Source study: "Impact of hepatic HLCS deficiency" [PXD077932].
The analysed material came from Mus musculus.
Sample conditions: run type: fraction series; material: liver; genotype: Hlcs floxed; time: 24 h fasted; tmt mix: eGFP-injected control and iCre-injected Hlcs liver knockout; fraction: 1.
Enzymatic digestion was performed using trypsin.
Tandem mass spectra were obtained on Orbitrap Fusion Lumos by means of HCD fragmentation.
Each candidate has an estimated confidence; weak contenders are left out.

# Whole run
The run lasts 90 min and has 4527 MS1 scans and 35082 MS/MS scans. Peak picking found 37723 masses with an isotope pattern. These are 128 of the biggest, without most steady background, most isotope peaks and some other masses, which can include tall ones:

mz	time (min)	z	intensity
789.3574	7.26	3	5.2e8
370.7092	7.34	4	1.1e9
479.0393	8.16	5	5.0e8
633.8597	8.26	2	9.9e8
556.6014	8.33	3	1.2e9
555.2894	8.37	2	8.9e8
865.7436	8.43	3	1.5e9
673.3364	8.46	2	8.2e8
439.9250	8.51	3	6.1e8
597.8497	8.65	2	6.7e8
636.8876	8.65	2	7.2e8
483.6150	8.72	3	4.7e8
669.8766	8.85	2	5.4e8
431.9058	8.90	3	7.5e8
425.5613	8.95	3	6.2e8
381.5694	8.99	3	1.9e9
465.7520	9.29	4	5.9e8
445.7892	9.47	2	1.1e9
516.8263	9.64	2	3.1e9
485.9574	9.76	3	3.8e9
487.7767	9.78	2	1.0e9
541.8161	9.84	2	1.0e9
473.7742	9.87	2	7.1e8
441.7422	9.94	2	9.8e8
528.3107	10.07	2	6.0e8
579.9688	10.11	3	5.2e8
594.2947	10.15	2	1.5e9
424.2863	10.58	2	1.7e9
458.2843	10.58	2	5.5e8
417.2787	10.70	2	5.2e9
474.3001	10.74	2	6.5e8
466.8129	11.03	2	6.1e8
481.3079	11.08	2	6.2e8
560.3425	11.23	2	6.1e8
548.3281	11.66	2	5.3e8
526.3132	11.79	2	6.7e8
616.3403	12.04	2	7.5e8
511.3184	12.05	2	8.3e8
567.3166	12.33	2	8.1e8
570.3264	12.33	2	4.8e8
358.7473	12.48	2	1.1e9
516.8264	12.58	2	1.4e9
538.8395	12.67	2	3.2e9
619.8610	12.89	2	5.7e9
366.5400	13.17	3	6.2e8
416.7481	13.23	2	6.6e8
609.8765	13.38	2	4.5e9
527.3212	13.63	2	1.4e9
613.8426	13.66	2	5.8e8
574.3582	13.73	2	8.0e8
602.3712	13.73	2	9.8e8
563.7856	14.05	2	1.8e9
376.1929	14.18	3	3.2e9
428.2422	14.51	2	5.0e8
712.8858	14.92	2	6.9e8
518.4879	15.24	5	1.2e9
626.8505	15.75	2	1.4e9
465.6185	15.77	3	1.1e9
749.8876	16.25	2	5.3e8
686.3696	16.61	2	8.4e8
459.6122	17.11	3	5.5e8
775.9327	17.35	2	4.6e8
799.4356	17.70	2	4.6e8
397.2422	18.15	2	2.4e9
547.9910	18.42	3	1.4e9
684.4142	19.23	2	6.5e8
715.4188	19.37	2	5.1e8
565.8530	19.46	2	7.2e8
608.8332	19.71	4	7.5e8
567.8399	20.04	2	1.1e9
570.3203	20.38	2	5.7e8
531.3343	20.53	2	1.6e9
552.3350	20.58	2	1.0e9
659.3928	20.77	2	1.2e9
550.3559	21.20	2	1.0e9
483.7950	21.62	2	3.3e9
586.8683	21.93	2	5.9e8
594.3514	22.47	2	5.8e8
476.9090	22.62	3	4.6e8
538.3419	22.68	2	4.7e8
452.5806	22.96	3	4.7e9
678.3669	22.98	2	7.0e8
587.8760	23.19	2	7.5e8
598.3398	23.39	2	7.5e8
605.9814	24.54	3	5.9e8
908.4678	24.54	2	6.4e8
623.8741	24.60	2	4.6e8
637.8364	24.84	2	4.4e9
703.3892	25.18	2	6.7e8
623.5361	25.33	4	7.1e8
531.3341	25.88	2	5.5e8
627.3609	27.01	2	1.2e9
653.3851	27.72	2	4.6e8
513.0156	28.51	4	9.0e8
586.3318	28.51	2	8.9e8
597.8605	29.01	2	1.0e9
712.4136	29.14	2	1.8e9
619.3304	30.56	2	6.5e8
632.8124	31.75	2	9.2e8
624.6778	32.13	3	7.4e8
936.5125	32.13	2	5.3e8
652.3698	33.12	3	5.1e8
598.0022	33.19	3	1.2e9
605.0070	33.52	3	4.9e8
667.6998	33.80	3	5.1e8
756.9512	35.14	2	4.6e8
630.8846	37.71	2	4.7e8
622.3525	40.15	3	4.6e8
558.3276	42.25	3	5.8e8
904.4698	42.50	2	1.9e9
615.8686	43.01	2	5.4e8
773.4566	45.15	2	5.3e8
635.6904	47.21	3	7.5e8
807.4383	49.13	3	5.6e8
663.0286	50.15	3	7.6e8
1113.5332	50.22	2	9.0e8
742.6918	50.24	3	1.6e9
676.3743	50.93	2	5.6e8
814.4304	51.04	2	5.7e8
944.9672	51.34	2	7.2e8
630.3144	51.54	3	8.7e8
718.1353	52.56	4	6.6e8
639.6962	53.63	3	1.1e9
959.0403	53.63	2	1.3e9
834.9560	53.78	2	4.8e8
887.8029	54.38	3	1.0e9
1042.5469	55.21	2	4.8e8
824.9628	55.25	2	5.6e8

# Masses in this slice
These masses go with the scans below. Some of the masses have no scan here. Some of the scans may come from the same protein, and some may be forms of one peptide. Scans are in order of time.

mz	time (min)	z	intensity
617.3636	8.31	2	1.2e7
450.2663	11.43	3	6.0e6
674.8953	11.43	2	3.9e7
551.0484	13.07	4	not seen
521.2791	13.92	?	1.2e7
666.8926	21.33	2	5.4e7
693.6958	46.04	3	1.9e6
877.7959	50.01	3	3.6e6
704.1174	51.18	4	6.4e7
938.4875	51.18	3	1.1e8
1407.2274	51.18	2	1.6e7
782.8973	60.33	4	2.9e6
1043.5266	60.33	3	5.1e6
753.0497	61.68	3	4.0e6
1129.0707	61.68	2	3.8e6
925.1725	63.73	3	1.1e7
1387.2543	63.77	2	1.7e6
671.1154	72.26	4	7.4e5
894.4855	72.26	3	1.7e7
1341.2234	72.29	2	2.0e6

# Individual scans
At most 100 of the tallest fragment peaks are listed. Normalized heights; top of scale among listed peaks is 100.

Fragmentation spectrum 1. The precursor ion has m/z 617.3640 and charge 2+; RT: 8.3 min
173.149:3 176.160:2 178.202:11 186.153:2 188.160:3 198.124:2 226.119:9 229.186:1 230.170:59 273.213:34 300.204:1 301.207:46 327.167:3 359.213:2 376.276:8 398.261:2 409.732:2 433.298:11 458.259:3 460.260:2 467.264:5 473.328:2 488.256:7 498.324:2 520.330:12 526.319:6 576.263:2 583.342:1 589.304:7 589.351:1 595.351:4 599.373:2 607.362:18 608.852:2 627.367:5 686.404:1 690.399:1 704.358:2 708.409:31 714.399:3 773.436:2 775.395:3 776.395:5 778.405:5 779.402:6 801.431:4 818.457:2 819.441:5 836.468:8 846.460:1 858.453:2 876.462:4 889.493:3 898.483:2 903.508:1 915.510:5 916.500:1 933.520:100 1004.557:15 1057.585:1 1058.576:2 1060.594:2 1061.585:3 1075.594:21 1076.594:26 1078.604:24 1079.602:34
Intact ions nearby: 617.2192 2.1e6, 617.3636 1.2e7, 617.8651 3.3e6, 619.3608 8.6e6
Fragment annotation:
int. PQ-CO 198.124
int. PQ 226.119
whole tag 230.170
a1 273.213
b1 301.207
int. PQT 327.167
y1 376.276
b2 398.261
y6-H2O(2+) 409.732
y2 433.298
y7-H2O(2+) 458.259
y7(2+) 467.264
a3 498.324
y3 520.330
b3 526.319
y4-H2O 589.351
a4 599.373
y4 607.362
parent-NH3(2+) 608.852
b4 627.367
a5 686.404
y5-H2O 690.399
y5 708.409
b5 714.399
a6 773.436
b6 801.431
y6-H2O 818.457
y6-NH3 819.441
y6 836.468
b7 858.453
y7-H2O 915.510
y7-NH3 916.500
y7 933.520
Peptide: [+229.1629]-APQTSSGK[+229.1629]
Posterior probability: 99%
Source protein: CapZ-interacting protein (Rcsd1, Q3UZA1)

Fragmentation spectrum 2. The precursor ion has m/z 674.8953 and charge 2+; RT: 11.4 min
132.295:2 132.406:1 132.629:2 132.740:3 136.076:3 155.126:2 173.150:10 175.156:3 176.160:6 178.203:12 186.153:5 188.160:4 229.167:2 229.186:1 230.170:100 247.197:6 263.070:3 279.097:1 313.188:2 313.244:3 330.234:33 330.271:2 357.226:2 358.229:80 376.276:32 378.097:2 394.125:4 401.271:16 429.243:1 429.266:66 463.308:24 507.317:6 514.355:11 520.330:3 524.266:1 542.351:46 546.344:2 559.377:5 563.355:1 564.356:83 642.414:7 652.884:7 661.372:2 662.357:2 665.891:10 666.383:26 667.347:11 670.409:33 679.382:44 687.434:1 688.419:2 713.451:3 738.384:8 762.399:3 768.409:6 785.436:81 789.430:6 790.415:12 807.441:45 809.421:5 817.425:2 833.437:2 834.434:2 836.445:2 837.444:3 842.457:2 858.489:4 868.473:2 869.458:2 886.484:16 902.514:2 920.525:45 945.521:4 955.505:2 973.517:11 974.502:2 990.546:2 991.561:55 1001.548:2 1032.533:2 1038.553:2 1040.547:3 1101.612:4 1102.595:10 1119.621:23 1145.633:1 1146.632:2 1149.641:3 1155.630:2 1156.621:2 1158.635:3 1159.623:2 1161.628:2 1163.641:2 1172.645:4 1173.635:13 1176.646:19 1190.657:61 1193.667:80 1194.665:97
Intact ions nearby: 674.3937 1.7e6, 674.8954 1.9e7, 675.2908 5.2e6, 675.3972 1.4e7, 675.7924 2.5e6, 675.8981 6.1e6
Fragment annotation:
whole tag 230.170
int. ALQ 313.188
a1 330.234
b1 358.229
y1 376.276
a2 401.271
b2 429.266
y2 463.308
a3 514.355
b3 542.351
y3-H2O 546.344
y3 564.356
a4 642.414
y4-H2O 661.372
y4-NH3 662.357
parent-H2O(2+) 665.891
parent-NH3(2+) 666.383
b4 670.409
y4 679.382
b5-NH3 768.409
b5 785.436
y5-H2O 789.430
y5-NH3 790.415
y5 807.441
a6 858.489
b6-H2O 868.473
b6-NH3 869.458
b6 886.484
y6-H2O 902.514
y6 920.525
a7 945.521
b7-H2O 955.505
b7 973.517
y7 991.561
Peptide: [+229.1629]-QALQDTSK[+229.1629]
Posterior probability: 99%
Source protein: 2-hydroxyacyl-CoA lyase 1 (Hacl1, Q9QXE0)

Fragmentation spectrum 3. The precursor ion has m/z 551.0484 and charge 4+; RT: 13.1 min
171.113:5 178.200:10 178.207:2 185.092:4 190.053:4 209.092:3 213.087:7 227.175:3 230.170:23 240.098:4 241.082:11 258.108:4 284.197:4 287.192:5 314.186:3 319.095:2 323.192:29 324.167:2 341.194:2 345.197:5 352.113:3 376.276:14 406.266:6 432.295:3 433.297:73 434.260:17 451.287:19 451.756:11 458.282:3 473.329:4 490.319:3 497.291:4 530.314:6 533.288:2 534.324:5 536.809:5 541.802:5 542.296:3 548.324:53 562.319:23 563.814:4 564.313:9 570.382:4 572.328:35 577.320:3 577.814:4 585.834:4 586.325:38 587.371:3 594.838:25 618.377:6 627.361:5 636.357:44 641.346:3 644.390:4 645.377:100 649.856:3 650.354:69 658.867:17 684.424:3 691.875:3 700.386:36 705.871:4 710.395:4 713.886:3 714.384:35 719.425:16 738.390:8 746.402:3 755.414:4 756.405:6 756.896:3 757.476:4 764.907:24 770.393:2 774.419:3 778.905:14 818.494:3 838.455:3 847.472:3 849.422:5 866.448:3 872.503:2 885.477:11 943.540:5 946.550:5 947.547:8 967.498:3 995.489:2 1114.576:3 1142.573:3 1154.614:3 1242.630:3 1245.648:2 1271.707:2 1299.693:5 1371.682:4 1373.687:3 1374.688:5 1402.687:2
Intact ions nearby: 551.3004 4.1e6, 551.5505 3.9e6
Fragment annotation:
int. PS 185.092
int. PD 213.087
whole tag 230.170
int. QE-H2O 240.098
int. QE 258.108
b1 287.192
y4-H2O(2+) 314.186
y4(2+) 323.192
int. PSR 341.194
y1 376.276
a2 406.266
y2 433.297
b2 434.260
b6(2+) 451.756
y3-H2O 530.314
a3 534.324
b8-H2O(2+) 541.802
b8-NH3(2+) 542.296
y3 548.324
b3 562.319
b9-H2O(2+) 577.320
b9-NH3(2+) 577.814
b9(2+) 586.325
y4-H2O 627.361
b10-H2O(2+) 641.346
y4 645.377
b10(2+) 650.354
b11-NH3(2+) 705.871
b11(2+) 714.384
b5 746.402
y5-H2O 756.405
b12-NH3(2+) 770.393
y5 774.419
b12(2+) 778.905
b6-NH3 885.477
b9-NH3 1154.614
a10 1271.707
b10 1299.693
Peptide: [+229.1629]-GFQPSRPTAQQEPDGK[+229.1629]
Posterior probability: 99%
Source protein: Coatomer subunit beta' (Copb2, O55029)

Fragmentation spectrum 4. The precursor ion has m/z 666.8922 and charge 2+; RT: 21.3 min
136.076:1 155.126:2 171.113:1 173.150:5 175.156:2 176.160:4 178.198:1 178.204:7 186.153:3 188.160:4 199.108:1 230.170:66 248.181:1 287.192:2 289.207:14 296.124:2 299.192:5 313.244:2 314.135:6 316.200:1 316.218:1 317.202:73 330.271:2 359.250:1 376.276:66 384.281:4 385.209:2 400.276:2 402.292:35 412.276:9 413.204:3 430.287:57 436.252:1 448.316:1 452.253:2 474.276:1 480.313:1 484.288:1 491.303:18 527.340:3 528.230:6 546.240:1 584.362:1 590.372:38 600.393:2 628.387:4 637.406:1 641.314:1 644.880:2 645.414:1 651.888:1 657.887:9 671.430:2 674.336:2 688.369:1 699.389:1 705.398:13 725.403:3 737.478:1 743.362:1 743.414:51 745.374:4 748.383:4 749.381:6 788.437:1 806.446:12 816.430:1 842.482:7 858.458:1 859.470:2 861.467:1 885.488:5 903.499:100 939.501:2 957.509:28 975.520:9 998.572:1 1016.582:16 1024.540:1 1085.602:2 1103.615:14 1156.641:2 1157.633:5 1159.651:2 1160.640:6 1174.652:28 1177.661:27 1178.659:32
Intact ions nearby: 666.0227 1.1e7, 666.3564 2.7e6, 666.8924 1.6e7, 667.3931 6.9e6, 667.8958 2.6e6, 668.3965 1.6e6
Fragment annotation:
int. PT-CO 171.113
int. PT 199.108
whole tag 230.170
a1 289.207
int. PTD-H2O 296.124
int. PTD 314.135
b1 317.202
y1-NH3 359.250
y1 376.276
a2 402.292
b2-H2O 412.276
int. PTDV 413.204
b2 430.287
y6(2+) 452.253
y2-NH3 474.276
y2 491.303
b3 527.340
int. PTDVD 528.230
y3 590.372
a4 600.393
b4 628.387
parent-H2O(2+) 657.887
y4-NH3 688.369
y4 705.398
b5-H2O 725.403
b5 743.414
y5-H2O 788.437
y5 806.446
b6 842.482
y6-H2O 885.488
y6 903.499
b7-H2O 939.501
b7 957.509
y7-H2O 998.572
y7 1016.582
Peptide: [+229.1629]-SLPTDVDK[+229.1629]
Posterior probability: 99%
Source protein: Inorganic pyrophosphatase (Ppa1, Q9D819)

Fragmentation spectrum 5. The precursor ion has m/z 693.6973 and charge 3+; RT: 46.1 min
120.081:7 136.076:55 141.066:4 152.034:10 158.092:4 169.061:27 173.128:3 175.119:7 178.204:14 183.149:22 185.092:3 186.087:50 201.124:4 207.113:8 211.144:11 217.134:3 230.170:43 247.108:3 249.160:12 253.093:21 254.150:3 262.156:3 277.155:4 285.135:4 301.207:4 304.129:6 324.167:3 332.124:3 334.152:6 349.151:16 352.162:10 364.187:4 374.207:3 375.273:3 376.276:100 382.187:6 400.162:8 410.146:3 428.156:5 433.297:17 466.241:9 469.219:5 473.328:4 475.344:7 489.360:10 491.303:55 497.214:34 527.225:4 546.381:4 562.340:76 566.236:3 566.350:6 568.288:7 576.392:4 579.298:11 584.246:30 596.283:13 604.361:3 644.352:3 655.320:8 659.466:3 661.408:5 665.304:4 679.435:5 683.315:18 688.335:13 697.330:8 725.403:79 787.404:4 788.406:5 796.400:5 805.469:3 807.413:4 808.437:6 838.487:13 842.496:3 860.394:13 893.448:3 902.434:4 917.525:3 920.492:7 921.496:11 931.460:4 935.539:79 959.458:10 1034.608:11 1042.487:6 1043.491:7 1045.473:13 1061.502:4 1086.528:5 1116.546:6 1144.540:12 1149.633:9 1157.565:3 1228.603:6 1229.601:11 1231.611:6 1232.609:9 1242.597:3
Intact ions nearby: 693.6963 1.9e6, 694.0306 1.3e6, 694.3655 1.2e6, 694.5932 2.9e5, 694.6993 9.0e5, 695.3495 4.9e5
Fragment annotation:
F immonium 120.081
Y immonium 136.076
a2 158.092
b2-NH3 169.061
int. IS-CO 173.128
int. PI-CO 183.149
int. SP 185.092
b2 186.087
int. IS 201.124
int. PI 211.144
whole tag 230.170
int. YI-CO 249.160
int. HD 253.093
int. YI 277.155
int. FH 285.135
b3-NH3 332.124
b3 349.151
int. HDV 352.162
int. YIS 364.187
int. PIY 374.207
y1 376.276
int. PFH 382.187
int. FHD 400.162
int. SPFH 469.219
y2 491.303
int. PFHD 497.214
y3 562.340
int. PFHDV 596.283
y4 725.403
y5 838.487
y6-H2O 917.525
y6 935.539
y7 1034.608
b9 1045.473
a10 1116.546
b10 1144.540
y8 1149.633
Peptide: GQYISPFHDVPIYADK[+229.1629]
Posterior probability: 99%
Source protein: Inorganic pyrophosphatase (Ppa1, Q9D819)

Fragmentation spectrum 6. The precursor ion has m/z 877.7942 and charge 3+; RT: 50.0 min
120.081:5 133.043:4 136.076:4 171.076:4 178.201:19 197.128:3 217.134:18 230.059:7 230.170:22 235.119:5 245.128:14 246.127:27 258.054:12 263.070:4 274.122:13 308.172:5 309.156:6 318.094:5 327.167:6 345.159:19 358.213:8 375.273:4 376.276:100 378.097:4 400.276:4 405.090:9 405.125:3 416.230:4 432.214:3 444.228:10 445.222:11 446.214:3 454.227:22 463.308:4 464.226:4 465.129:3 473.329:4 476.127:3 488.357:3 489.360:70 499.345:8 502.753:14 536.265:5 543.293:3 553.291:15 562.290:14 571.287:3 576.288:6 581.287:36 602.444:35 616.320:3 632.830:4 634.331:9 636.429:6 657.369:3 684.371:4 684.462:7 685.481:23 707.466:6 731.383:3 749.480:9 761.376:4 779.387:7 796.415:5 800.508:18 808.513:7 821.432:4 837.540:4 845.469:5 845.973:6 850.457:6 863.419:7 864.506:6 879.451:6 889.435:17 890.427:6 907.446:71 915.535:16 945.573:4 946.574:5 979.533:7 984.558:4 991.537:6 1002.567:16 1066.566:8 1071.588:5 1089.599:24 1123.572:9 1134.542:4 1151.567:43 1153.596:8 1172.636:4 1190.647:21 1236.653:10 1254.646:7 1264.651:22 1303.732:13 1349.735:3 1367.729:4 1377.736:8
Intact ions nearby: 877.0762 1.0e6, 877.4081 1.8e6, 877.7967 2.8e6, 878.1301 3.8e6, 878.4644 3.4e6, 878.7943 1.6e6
Fragment annotation:
F immonium 120.081
a1 133.043
int. PF-CO 217.134
whole tag 230.170
int. HP 235.119
int. PF 245.128
a2 246.127
int. DM[+15.9949] 263.070
b2 274.122
int. AVH 308.172
int. PTQ-H2O 309.156
int. SDD 318.094
int. PTQ 327.167
b3 345.159
int. PFI 358.213
y1 376.276
int. DDM[+15.9949] 378.097
int. SSDD 405.125
a4 416.230
b4 444.228
b8-H2O(2+) 445.222
b8(2+) 454.227
int. HPTQ 464.226
int. SDDM[+15.9949] 465.129
y2 489.360
b9(2+) 502.753
a5 553.291
int. PTQPF 571.287
b10(2+) 576.288
b5 581.287
y3 602.444
b11(2+) 632.830
y10(2+) 684.371
y4-CH4SO 685.481
b13-NH3(2+) 731.383
y4 749.480
b7-H2O 761.376
b7 779.387
y5-CH4SO 800.508
y5 864.506
a8 879.451
b8-H2O 889.435
b8-NH3 890.427
b8 907.446
y6-CH4SO 915.535
y6 979.533
y7-CH4SO 1002.567
y7 1066.566
y8-CH4SO 1089.599
a10 1123.572
b10-NH3 1134.542
b10 1151.567
y8 1153.596
y9-CH4SO 1190.647
a11 1236.653
y9 1254.646
b11 1264.651
y10-CH4SO 1303.732
a12 1349.735
y10 1367.729
b12 1377.736
Peptide: C[+57.0215]IAVHPTQPFILTSSDDM[+15.9949]LIK[+229.1629]
Posterior probability: 99%
Source protein: Coatomer subunit beta' (Copb2, O55029)

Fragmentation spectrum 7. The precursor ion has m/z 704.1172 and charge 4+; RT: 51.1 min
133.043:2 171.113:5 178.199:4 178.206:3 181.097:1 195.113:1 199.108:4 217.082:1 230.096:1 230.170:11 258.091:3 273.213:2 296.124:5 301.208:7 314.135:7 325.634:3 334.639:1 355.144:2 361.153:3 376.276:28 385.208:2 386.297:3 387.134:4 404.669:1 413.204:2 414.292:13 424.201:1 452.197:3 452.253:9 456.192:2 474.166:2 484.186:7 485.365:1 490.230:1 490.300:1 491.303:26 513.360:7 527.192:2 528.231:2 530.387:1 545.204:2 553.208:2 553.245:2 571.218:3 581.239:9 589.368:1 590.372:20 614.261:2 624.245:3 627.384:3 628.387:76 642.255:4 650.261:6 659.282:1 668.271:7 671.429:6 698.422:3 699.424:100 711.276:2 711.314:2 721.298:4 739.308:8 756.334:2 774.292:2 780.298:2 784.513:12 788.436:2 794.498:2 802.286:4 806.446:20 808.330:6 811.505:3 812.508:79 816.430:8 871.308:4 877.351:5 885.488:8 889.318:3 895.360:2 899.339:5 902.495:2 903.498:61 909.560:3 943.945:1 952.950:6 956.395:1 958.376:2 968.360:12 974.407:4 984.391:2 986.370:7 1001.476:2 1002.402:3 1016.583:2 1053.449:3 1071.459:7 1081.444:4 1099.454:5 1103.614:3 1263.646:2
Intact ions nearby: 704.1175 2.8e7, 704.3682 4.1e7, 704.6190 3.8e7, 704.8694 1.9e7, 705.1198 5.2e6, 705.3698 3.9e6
Against scan 4, this peptide measures about 1480.67 Da heavier. Shared peaks include that scan's y1, y2, y3, y5, y6, y6(2+) and y7.
Fragment annotation:
C(cam) immonium 133.043
int. PT-CO 171.113
int. PT-H2O 181.097
int. PP 195.113
int. PT 199.108
int. ES 217.082
int. PC[+57.0215]-CO 230.096
whole tag 230.170
int. PC[+57.0215] 258.091
a1 273.213
int. PTD-H2O 296.124
b1 301.208
int. PTD 314.135
int. PPC[+57.0215] 355.144
int. C[+57.0215]SL 361.153
y1 376.276
a2 386.297
int. PC[+57.0215]E 387.134
int. PTDV 413.204
b2 414.292
int. PPPC[+57.0215] 452.197
y6(2+) 452.253
int. PC[+57.0215]ES 474.166
int. PPC[+57.0215]E 484.186
a3 485.365
y2 491.303
b3 513.360
int. PTDVD 528.231
int. PC[+57.0215]ESA 545.204
int. PPC[+57.0215]ES 571.218
int. PPPC[+57.0215]E 581.239
y3 590.372
b4 628.387
int. PPC[+57.0215]ESA 642.255
int. PPPC[+57.0215]ES 668.271
a5 671.429
b5 699.424
a6 784.513
y5-H2O 788.436
b6-H2O 794.498
y5 806.446
b6 812.508
y6-H2O 885.488
y6 903.498
b7 909.560
y15-H2O(2+) 943.945
y15(2+) 952.950
y16(2+) 1001.476
y7 1016.583
y8 1103.614
y9 1263.646
Peptide: [+229.1629]-AIVDALPPPC[+57.0215]ESAC[+57.0215]SLPTDVDK[+229.1629]
Posterior probability: 99%
Source protein: Inorganic pyrophosphatase (Ppa1, Q9D819)

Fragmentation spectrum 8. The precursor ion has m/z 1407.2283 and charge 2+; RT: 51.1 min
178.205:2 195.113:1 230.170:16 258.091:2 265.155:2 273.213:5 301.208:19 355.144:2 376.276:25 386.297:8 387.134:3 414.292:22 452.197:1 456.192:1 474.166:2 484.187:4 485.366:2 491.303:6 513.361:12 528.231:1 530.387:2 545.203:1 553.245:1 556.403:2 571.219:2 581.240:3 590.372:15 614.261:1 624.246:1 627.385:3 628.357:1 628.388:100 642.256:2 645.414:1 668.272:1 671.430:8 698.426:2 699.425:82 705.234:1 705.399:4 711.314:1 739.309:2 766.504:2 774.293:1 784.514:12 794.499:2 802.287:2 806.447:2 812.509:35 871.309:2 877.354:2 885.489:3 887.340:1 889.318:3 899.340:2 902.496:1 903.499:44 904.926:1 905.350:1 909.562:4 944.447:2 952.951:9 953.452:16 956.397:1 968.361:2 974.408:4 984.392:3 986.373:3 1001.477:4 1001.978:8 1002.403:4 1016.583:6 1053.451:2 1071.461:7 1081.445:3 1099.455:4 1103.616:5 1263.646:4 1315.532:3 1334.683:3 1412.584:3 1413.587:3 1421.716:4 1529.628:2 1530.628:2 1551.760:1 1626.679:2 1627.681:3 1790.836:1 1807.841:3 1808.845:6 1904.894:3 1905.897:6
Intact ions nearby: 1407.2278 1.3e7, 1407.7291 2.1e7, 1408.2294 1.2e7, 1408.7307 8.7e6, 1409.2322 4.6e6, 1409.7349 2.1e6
Same neutral mass as scan 7, in a different charge state and at about the same time. The peaks in common include that scan's y3, y5, y6, y7, y8, y9, y15(2+) and y16(2+).
Fragment annotation:
int. PP 195.113
whole tag 230.170
int. PC[+57.0215] 258.091
a1 273.213
b1 301.208
int. PPC[+57.0215] 355.144
y1 376.276
a2 386.297
int. PC[+57.0215]E 387.134
b2 414.292
int. PPPC[+57.0215] 452.197
int. PC[+57.0215]ES 474.166
int. PPC[+57.0215]E 484.187
a3 485.366
y2 491.303
b3 513.361
int. PTDVD 528.231
int. PC[+57.0215]ESA 545.203
int. PPC[+57.0215]ES 571.219
int. PPPC[+57.0215]E 581.240
y3 590.372
b4 628.388
int. PPC[+57.0215]ESA 642.256
int. PPPC[+57.0215]ES 668.272
a5 671.430
b5 699.425
int. PC[+57.0215]ESAC[+57.0215] 705.234
y4 705.399
a6 784.514
b6-H2O 794.499
y5 806.447
b6 812.509
y6-H2O 885.489
y6 903.499
b7 909.562
y15-NH3(2+) 944.447
y15(2+) 952.951
y15(2+)+i 953.452
y16(2+) 1001.477
y16(2+)+i 1001.978
y7 1016.583
y8 1103.616
y9 1263.646
y10 1334.683
y11 1421.716
y14 1807.841
y14+i 1808.845
y15 1904.894
y15+i 1905.897
Peptide: [+229.1629]-AIVDALPPPC[+57.0215]ESAC[+57.0215]SLPTDVDK[+229.1629]
Posterior probability: 99%
Source protein: Inorganic pyrophosphatase (Ppa1, Q9D819)

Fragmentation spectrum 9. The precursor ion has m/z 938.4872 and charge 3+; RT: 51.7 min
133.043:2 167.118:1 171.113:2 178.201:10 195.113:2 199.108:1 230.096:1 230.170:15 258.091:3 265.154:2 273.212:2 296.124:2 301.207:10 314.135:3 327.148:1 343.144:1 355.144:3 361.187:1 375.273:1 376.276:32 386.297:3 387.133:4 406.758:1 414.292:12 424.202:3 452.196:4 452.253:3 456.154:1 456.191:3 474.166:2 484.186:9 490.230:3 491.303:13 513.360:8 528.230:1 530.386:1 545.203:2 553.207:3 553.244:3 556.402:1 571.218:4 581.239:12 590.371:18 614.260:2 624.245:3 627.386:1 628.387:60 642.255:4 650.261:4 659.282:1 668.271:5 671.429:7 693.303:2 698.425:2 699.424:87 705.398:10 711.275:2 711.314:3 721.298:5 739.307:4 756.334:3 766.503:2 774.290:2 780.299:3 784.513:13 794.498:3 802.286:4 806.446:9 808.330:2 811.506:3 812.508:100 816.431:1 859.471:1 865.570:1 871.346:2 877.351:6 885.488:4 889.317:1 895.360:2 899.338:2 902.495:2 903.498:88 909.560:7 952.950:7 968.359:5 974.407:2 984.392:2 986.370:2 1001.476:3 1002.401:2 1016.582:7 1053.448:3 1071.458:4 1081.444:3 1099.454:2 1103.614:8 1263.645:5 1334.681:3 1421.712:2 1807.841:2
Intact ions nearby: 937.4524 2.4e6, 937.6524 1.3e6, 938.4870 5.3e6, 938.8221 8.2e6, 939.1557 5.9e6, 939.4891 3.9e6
Same neutral mass as scan 7, in a different charge state. Recurring here: scan 7's y5, y6, y6(2+), y7, y8, y9, y15(2+) and y16(2+).
Fragment annotation:
C(cam) immonium 133.043
int. PP-CO 167.118
int. PT-CO 171.113
int. PP 195.113
int. PT 199.108
int. PC[+57.0215]-CO 230.096
whole tag 230.170
int. PC[+57.0215] 258.091
a1 273.212
int. PTD-H2O 296.124
b1 301.207
int. PTD 314.135
int. PPC[+57.0215] 355.144
y1 376.276
a2 386.297
int. PC[+57.0215]E 387.133
b2 414.292
int. PPPC[+57.0215] 452.196
y6(2+) 452.253
int. PC[+57.0215]ES 474.166
int. PPC[+57.0215]E 484.186
y2 491.303
b3 513.360
int. PTDVD 528.230
int. PC[+57.0215]ESA 545.203
int. PPC[+57.0215]ES 571.218
int. PPPC[+57.0215]E 581.239
y3 590.371
b4 628.387
int. PPC[+57.0215]ESA 642.255
int. PPPC[+57.0215]ES 668.271
a5 671.429
b5 699.424
y4 705.398
a6 784.513
b6-H2O 794.498
y5 806.446
b6 812.508
y6-H2O 885.488
y6 903.498
b7 909.560
y15(2+) 952.950
y16(2+) 1001.476
y7 1016.582
y8 1103.614
y9 1263.645
y10 1334.681
y11 1421.712
y14 1807.841
Peptide: [+229.1629]-AIVDALPPPC[+57.0215]ESAC[+57.0215]SLPTDVDK[+229.1629]
Posterior probability: 99%
Source protein: Inorganic pyrophosphatase (Ppa1, Q9D819)

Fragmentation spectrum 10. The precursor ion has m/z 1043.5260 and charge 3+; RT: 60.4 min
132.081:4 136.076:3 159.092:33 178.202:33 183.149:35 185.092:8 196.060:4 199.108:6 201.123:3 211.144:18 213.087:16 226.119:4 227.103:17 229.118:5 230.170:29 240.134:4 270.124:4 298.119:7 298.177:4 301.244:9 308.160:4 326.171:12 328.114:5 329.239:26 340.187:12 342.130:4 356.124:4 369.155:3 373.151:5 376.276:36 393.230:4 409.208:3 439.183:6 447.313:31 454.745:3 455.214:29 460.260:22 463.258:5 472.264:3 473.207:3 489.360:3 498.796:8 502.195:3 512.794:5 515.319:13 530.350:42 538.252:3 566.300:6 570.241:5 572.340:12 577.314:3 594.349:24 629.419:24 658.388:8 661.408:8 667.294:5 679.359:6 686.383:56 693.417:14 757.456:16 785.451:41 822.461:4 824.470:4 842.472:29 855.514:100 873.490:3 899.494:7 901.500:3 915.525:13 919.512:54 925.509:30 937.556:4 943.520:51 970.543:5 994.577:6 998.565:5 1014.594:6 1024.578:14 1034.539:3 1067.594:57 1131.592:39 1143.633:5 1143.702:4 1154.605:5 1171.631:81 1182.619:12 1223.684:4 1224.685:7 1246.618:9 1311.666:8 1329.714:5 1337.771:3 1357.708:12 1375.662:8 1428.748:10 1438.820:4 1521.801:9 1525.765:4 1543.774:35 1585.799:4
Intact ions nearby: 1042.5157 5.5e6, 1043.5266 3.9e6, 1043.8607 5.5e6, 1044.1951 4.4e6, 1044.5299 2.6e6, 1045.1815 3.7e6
Fragment annotation:
W immonium 159.092
int. PI-CO 183.149
int. DP-CO 185.092
int. PE-CO 199.108
int. TV 201.123
int. PI 211.144
int. DP 213.087
int. PE 227.103
int. VE 229.118
whole tag 230.170
a1 301.244
int. DPI 326.171
int. DPD 328.114
b1 329.239
int. PIE 340.187
int. EDP 342.130
int. WAD 373.151
y1 376.276
int. PDPE 439.183
y2 447.313
int. DPIE 455.214
y6(2+) 460.260
int. PEVM[+15.9949] 473.207
int. EWAD 502.195
b2 515.319
y3-CH4SO 530.350
int. PDPEV 538.252
y8(2+) 566.300
b3 572.340
y3 594.349
y4-CH4SO 629.419
a4 658.388
int. PIEDPD 667.294
b4 686.383
y4 693.417
a5 757.456
b5 785.451
y5 822.461
b6-H2O 824.470
b6 842.472
y6-CH4SO 855.514
y6-H2O 901.500
a7 915.525
y6 919.512
b7-H2O 925.509
b7 943.520
y7-CH4SO 970.543
b8-H2O 1024.578
y7 1034.539
y8-CH4SO 1067.594
y8 1131.592
a9 1143.633
b9-NH3 1154.605
b9 1171.631
y9-CH4SO 1182.619
y9 1246.618
y10-CH4SO 1311.666
a10 1329.714
b10 1357.708
y10 1375.662
b11 1428.748
y12-CH4SO 1521.801
b12-H2O 1525.765
b12 1543.774
y12 1585.799
Peptide: [+229.1629]-VWGNVGTVEWADPIEDPDPEVM[+15.9949]AK[+229.1629]
Posterior probability: 99%
Source protein: Heterogeneous nuclear ribonucleoprotein Q (Syncrip, Q7TMK9)

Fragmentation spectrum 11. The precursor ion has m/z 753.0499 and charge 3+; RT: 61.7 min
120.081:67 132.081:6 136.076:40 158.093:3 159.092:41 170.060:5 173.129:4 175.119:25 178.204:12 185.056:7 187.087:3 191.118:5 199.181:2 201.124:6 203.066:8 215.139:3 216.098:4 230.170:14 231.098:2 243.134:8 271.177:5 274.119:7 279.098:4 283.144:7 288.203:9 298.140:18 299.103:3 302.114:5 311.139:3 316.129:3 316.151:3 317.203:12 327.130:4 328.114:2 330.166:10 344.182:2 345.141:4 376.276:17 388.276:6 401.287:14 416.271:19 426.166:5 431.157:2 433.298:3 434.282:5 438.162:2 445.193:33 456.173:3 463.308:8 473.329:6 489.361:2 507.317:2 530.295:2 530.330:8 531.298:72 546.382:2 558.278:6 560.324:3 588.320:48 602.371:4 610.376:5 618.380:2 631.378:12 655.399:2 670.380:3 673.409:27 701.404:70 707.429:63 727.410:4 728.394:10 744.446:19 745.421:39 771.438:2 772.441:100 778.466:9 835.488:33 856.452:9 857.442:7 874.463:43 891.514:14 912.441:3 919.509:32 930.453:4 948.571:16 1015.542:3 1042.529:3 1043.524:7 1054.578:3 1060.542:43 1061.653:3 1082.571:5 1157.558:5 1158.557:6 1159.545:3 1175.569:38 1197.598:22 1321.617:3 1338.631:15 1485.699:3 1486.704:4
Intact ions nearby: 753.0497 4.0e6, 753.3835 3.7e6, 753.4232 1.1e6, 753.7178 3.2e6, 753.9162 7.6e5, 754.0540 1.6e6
Fragment annotation:
F immonium 120.081
Y immonium 136.076
y1-NH3 158.093
W immonium 159.092
y1 175.119
int. EL-CO 215.139
int. NT 216.098
whole tag 230.170
int. TE 231.098
int. EL 243.134
y2-NH3 271.177
int. DW-CO 274.119
int. YD 279.098
int. FY-CO 283.144
y2 288.203
int. DW 302.114
int. FY 311.139
int. WE 316.129
b1 317.203
int. ENT-H2O 327.130
int. TEL 344.182
int. ENT 345.141
a2 388.276
y3 401.287
b2 416.271
int. FYD 426.166
int. DWE 431.157
y4 530.330
b3 531.298
a4 560.324
b4 588.320
y5 631.378
a5 673.409
b5 701.404
y6-H2O 727.410
y6-NH3 728.394
a6 744.446
y6 745.421
b6 772.441
y7-H2O 856.452
y7-NH3 857.442
y7 874.463
a7 891.514
y15-H2O(2+) 912.441
b7 919.509
y8-H2O 1042.529
y8-NH3 1043.524
a8 1054.578
y8 1060.542
b8 1082.571
y9-H2O 1157.558
y9-H2O+i 1158.557
y9 1175.569
b9 1197.598
y10-NH3 1321.617
y10 1338.631
y11 1485.699
y11+i 1486.704
Peptide: [+229.1629]-SVN[+0.9840]GLAFYDWENTELIR
Posterior probability: 99%
Source protein: Coatomer subunit beta' (Copb2, O55029)

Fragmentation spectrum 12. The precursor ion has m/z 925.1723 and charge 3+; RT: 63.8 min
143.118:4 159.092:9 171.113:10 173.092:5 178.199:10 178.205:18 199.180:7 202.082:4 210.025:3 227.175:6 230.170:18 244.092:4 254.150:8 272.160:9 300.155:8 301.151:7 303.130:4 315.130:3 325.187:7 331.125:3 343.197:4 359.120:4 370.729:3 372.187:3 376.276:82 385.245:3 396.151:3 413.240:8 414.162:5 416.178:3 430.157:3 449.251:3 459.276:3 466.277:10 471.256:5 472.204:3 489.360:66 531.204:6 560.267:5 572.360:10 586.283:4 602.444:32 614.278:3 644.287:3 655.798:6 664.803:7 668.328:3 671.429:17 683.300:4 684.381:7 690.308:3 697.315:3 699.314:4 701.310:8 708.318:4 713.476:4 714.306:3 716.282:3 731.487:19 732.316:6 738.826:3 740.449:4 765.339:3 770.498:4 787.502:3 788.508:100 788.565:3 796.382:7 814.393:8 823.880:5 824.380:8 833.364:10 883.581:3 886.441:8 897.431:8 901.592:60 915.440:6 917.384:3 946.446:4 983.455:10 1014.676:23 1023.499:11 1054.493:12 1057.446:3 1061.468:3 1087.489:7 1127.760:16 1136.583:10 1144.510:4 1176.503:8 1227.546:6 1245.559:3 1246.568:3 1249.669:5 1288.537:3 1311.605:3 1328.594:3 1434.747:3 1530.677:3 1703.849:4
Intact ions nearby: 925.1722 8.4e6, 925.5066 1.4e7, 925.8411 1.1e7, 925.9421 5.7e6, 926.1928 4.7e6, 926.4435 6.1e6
Fragment annotation:
a2 143.118
b2 171.113
int. AT 173.092
int. LI-CO 199.180
int. SN 202.082
int. LI 227.175
whole tag 230.170
int. QD 244.092
b3-H2O 254.150
b3 272.160
int. IGE 300.155
int. TAQ 301.151
int. TSN 303.130
int. AQD 315.130
b4-H2O 325.187
int. TGDG 331.125
b4 343.197
int. QDD 359.120
int. ATAQ 372.187
y1 376.276
int. IIGE 413.240
int. TAQD 416.178
int. AQDD 430.157
b5 471.256
int. QDDI 472.204
y2 489.360
b6 586.283
y3 602.444
b7-H2O 683.300
b7 701.310
y4-H2O 713.476
y4 731.487
y5-H2O 770.498
y5 788.508
b8-H2O 796.382
b8 814.393
y6-H2O 883.581
b9-H2O 897.431
y6 901.592
b9 915.440
y7 1014.676
b11 1087.489
y8 1127.760
b12 1144.510
b13-H2O 1227.546
b13 1245.559
b13+i 1246.568
b14-H2O 1328.594
Peptide: VATAQDDITGDGTTSNVLIIGELLK[+229.1629]
Posterior probability: 99%
Source protein: T-complex protein 1 subunit zeta (Cct6a, P80317)

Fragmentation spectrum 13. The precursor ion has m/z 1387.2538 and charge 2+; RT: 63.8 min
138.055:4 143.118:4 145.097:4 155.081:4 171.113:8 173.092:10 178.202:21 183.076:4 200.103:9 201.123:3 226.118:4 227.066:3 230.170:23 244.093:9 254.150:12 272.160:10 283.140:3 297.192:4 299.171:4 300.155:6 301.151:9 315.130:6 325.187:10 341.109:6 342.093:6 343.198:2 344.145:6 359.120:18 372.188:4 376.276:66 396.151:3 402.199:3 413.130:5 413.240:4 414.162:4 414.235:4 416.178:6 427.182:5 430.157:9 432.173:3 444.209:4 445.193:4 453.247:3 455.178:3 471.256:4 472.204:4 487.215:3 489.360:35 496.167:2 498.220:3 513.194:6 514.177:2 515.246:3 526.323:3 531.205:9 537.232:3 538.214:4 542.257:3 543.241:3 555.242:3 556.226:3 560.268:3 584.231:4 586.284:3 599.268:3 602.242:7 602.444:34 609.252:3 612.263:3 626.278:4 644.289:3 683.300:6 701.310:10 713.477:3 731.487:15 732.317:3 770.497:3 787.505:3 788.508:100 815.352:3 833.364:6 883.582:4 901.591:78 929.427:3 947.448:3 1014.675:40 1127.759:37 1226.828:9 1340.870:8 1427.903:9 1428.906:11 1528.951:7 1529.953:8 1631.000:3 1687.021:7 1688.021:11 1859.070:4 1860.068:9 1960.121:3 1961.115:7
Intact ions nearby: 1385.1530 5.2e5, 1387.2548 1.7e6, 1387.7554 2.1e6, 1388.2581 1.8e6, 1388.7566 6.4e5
The same neutral mass as scan 12, in a different charge state and at about the same time. Recurring here: scan 12's y1, y2, y3, y4, y5, y6, y7 and y8.
Fragment annotation:
a2 143.118
int. AT-CO 145.097
int. AT-H2O 155.081
b2 171.113
int. AT 173.092
int. AQ 200.103
whole tag 230.170
int. QD 244.093
b3-H2O 254.150
b3 272.160
int. TAQ-H2O 283.140
int. IGE 300.155
int. TAQ 301.151
int. AQD 315.130
b4-H2O 325.187
b4 343.198
int. DDI 344.145
int. QDD 359.120
int. ATAQ 372.188
y1 376.276
int. TSNV 402.199
int. IIGE 413.240
int. SNVL 414.235
int. TAQD 416.178
int. AQDD 430.157
int. DDIT 445.193
b5-H2O 453.247
b5 471.256
int. QDDI 472.204
y2 489.360
b6 586.284
y3 602.444
b7-H2O 683.300
b7 701.310
y4-H2O 713.477
y4 731.487
y5-H2O 770.497
y5 788.508
y6-H2O 883.582
y6 901.591
y7 1014.675
y8 1127.759
y9 1226.828
y10 1340.870
y11 1427.903
y11+i 1428.906
y12 1528.951
y12+i 1529.953
y14 1687.021
y14+i 1688.021
y16 1859.070
y17 1960.121
y17+i 1961.115
Peptide: VATAQDDITGDGTTSNVLIIGELLK[+229.1629]
Posterior probability: 99%
Source protein: T-complex protein 1 subunit zeta (Cct6a, P80317)

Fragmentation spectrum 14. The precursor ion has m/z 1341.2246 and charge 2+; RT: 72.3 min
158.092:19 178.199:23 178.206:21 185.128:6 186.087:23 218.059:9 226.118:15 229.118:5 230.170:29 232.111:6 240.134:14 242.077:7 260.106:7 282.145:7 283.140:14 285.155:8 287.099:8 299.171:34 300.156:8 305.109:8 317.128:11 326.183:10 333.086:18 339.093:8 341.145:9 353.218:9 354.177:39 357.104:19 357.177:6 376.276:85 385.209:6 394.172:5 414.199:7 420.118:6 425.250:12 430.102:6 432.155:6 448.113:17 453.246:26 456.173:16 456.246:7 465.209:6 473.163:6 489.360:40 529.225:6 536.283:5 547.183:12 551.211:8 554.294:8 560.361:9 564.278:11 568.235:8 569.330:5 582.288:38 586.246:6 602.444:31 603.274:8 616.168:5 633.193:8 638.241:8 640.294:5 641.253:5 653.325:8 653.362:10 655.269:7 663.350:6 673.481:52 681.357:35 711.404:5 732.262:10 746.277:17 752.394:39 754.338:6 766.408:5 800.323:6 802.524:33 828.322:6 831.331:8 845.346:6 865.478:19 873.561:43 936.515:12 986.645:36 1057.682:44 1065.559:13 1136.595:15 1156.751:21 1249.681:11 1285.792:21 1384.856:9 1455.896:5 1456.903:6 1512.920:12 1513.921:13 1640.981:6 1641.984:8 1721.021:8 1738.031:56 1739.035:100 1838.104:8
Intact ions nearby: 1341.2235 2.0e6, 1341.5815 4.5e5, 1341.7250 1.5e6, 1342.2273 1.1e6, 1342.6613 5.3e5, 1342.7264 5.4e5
Fragment annotation:
a2 158.092
int. AI 185.128
b2 186.087
int. GC[+57.0215] 218.059
int. PGA 226.118
int. ID 229.118
whole tag 230.170
int. C[+57.0215]V-CO 232.111
int. C[+57.0215]V 260.106
b3-NH3 282.145
int. PGAG 283.140
b3 299.171
int. AID 300.156
int. GC[+57.0215]V 317.128
int. DGC[+57.0215] 333.086
int. VVPG 353.218
int. PGAGA 354.177
int. GAVE 357.177
y1 376.276
int. ALAE 385.209
b4 414.199
int. DGC[+57.0215]V 432.155
int. DDGC[+57.0215] 448.113
int. PGAGAV 453.246
y2 489.360
b5 529.225
b6-H2O 568.235
b6 586.246
y3 602.444
y4 673.481
b7 746.277
y5 802.524
b8-NH3 828.322
b8 845.346
y6 873.561
y7 986.645
y8 1057.682
y9 1156.751
y10 1285.792
y11 1384.856
y12 1455.896
y12+i 1456.903
y13 1512.920
y13+i 1513.921
y15 1640.981
y15+i 1641.984
y16 1738.031
y16+i 1739.035
Peptide: NAIDDGC[+57.0215]VVPGAGAVEVALAEALIK[+229.1629]
Posterior probability: 99%
Source protein: T-complex protein 1 subunit zeta (Cct6a, P80317)

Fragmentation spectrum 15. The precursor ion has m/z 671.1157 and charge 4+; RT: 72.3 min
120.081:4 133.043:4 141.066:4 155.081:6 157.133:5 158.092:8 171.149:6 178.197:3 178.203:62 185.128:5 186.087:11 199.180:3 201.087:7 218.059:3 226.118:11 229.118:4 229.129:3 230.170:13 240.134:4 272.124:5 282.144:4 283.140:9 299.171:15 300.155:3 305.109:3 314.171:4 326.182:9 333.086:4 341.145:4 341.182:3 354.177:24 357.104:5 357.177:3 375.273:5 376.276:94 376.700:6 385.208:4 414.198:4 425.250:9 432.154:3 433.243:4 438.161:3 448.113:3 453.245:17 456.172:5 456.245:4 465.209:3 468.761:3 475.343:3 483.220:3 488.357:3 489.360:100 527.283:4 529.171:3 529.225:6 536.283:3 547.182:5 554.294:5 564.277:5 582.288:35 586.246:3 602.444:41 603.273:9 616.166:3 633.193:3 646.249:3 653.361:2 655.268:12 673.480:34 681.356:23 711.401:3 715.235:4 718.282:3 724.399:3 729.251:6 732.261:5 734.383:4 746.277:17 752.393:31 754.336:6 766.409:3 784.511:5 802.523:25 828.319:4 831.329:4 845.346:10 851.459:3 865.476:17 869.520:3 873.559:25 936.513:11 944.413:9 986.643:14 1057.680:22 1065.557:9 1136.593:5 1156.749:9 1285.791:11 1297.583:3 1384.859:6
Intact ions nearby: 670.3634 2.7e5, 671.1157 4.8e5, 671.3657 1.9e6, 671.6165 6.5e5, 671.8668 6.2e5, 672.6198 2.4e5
The same neutral mass as scan 14, at another charge and at about the same time. The peaks in common include scan 14's y4, y5, y6, y7, y8, y9, y10 and y11.
Fragment annotation:
C(cam) immonium 133.043
int. PG 155.081
int. AI-CO 157.133
a2 158.092
int. AI 185.128
b2 186.087
int. AE 201.087
int. GC[+57.0215] 218.059
int. PGA 226.118
int. ID 229.118
whole tag 230.170
int. AEA 272.124
b3-NH3 282.144
int. PGAG 283.140
b3 299.171
int. AID 300.155
int. LAE 314.171
int. DGC[+57.0215] 333.086
int. PGAGA 354.177
int. GAVE 357.177
y1 376.276
int. ALAE 385.208
b4 414.198
int. DGC[+57.0215]V 432.154
int. DDGC[+57.0215] 448.113
int. PGAGAV 453.245
y2 489.360
b5 529.225
b6 586.246
y3 602.444
y4 673.480
a7 718.282
b7-NH3 729.251
b7 746.277
y5-H2O 784.511
y5 802.523
b8-NH3 828.319
b8 845.346
y16(2+) 869.520
y6 873.559
b9 944.413
y7 986.643
y8 1057.680
y9 1156.749
y10 1285.791
b14 1297.583
y11 1384.859
Peptide: NAIDDGC[+57.0215]VVPGAGAVEVALAEALIK[+229.1629]
Posterior probability: 99%
Source protein: T-complex protein 1 subunit zeta (Cct6a, P80317)

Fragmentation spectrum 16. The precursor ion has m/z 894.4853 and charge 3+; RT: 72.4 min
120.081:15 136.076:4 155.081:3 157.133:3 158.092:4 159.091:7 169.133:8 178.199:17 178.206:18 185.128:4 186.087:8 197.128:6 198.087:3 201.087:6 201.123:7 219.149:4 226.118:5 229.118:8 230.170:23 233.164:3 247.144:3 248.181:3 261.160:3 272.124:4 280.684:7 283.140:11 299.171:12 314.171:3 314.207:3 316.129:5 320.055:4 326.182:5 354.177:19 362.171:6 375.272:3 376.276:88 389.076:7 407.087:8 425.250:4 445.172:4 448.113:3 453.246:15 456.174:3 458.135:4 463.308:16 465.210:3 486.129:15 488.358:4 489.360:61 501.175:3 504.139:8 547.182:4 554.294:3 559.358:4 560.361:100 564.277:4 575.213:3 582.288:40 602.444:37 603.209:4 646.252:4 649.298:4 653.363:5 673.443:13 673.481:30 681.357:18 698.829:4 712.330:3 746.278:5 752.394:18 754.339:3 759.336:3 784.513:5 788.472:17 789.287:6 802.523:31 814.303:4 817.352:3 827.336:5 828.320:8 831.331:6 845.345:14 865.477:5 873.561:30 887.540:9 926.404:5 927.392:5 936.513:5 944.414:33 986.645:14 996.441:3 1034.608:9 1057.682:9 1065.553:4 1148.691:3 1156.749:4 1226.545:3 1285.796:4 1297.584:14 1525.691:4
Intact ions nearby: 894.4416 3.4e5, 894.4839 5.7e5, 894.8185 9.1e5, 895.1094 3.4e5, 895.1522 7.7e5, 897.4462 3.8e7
The same neutral mass as scan 15, in a different charge state and at about the same time. The peaks in common include that scan's y3, y4, y5, y6, y7, y8, y9 and y10.
Fragment annotation:
int. PG 155.081
int. AI-CO 157.133
a2 158.092
int. VP-CO 169.133
int. AI 185.128
b2 186.087
int. VP 197.128
int. AE 201.087
int. ID-CO 201.123
int. PGA 226.118
int. ID 229.118
whole tag 230.170
int. AEA 272.124
int. PGAG 283.140
b3 299.171
int. LAE 314.171
int. PGAGA 354.177
y1 376.276
int. DDGC[+57.0215] 448.113
int. PGAGAV 453.246
y2 489.360
y3 602.444
y4 673.481
b7 746.278
y5-H2O 784.513
y5 802.523
a8 817.352
b8-H2O 827.336
b8-NH3 828.320
b8 845.345
y6 873.561
b9-H2O 926.404
b9-NH3 927.392
b9 944.414
y7 986.645
y8 1057.682
y9 1156.749
b13 1226.545
y10 1285.796
b14 1297.584
b16 1525.691
Peptide: NAIDDGC[+57.0215]VVPGAGAVEVALAEALIK[+229.1629]
Posterior probability: 99%
Source protein: T-complex protein 1 subunit zeta (Cct6a, P80317)

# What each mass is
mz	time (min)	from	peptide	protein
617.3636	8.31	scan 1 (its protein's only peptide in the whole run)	[+229.1629]-APQTSSGK[+229.1629]	Rcsd1 (rests on one peptide)
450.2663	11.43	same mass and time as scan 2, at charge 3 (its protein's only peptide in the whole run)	[+229.1629]-QALQDTSK[+229.1629]	Hacl1 (rests on one peptide)
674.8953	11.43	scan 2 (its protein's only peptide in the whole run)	[+229.1629]-QALQDTSK[+229.1629]	Hacl1 (rests on one peptide)
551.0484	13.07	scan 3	[+229.1629]-GFQPSRPTAQQEPDGK[+229.1629]	Copb2
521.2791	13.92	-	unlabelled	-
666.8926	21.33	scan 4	[+229.1629]-SLPTDVDK[+229.1629]	Ppa1
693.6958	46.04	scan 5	GQYISPFHDVPIYADK[+229.1629]	Ppa1
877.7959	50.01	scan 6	C[+57.0215]IAVHPTQPFILTSSDDM[+15.9949]LIK[+229.1629]	Copb2
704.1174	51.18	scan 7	[+229.1629]-AIVDALPPPC[+57.0215]ESAC[+57.0215]SLPTDVDK[+229.1629]	Ppa1
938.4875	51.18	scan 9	[+229.1629]-AIVDALPPPC[+57.0215]ESAC[+57.0215]SLPTDVDK[+229.1629]	Ppa1
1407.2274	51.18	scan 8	[+229.1629]-AIVDALPPPC[+57.0215]ESAC[+57.0215]SLPTDVDK[+229.1629]	Ppa1
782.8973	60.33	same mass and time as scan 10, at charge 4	[+229.1629]-VWGNVGTVEWADPIEDPDPEVM[+15.9949]AK[+229.1629]	Syncrip
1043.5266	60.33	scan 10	[+229.1629]-VWGNVGTVEWADPIEDPDPEVM[+15.9949]AK[+229.1629]	Syncrip
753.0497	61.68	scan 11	[+229.1629]-SVN[+0.9840]GLAFYDWENTELIR	Copb2
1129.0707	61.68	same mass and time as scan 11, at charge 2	[+229.1629]-SVN[+0.9840]GLAFYDWENTELIR	Copb2
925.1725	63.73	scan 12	VATAQDDITGDGTTSNVLIIGELLK[+229.1629]	Cct6a
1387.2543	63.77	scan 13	VATAQDDITGDGTTSNVLIIGELLK[+229.1629]	Cct6a
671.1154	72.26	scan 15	NAIDDGC[+57.0215]VVPGAGAVEVALAEALIK[+229.1629]	Cct6a
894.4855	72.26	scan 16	NAIDDGC[+57.0215]VVPGAGAVEVALAEALIK[+229.1629]	Cct6a
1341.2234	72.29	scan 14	NAIDDGC[+57.0215]VVPGAGAVEVALAEALIK[+229.1629]	Cct6a

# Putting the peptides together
- Scans 3, 6 and 11: 3 peptides of Coatomer subunit beta' (Copb2, O55029). These scans cover residues 104-124, 443-459 and 841-856 of its 905 residues.
- Scans 4, 5, 7, 8 and 9: 3 peptides of Inorganic pyrophosphatase (Ppa1, Q9D819). These scans cover residues 26-41 and 261-282 of its 289 residues.
- Scans 12, 13, 14, 15 and 16: 2 peptides of T-complex protein 1 subunit zeta (Cct6a, P80317). These scans cover residues 80-104 and 400-424 of its 531 residues.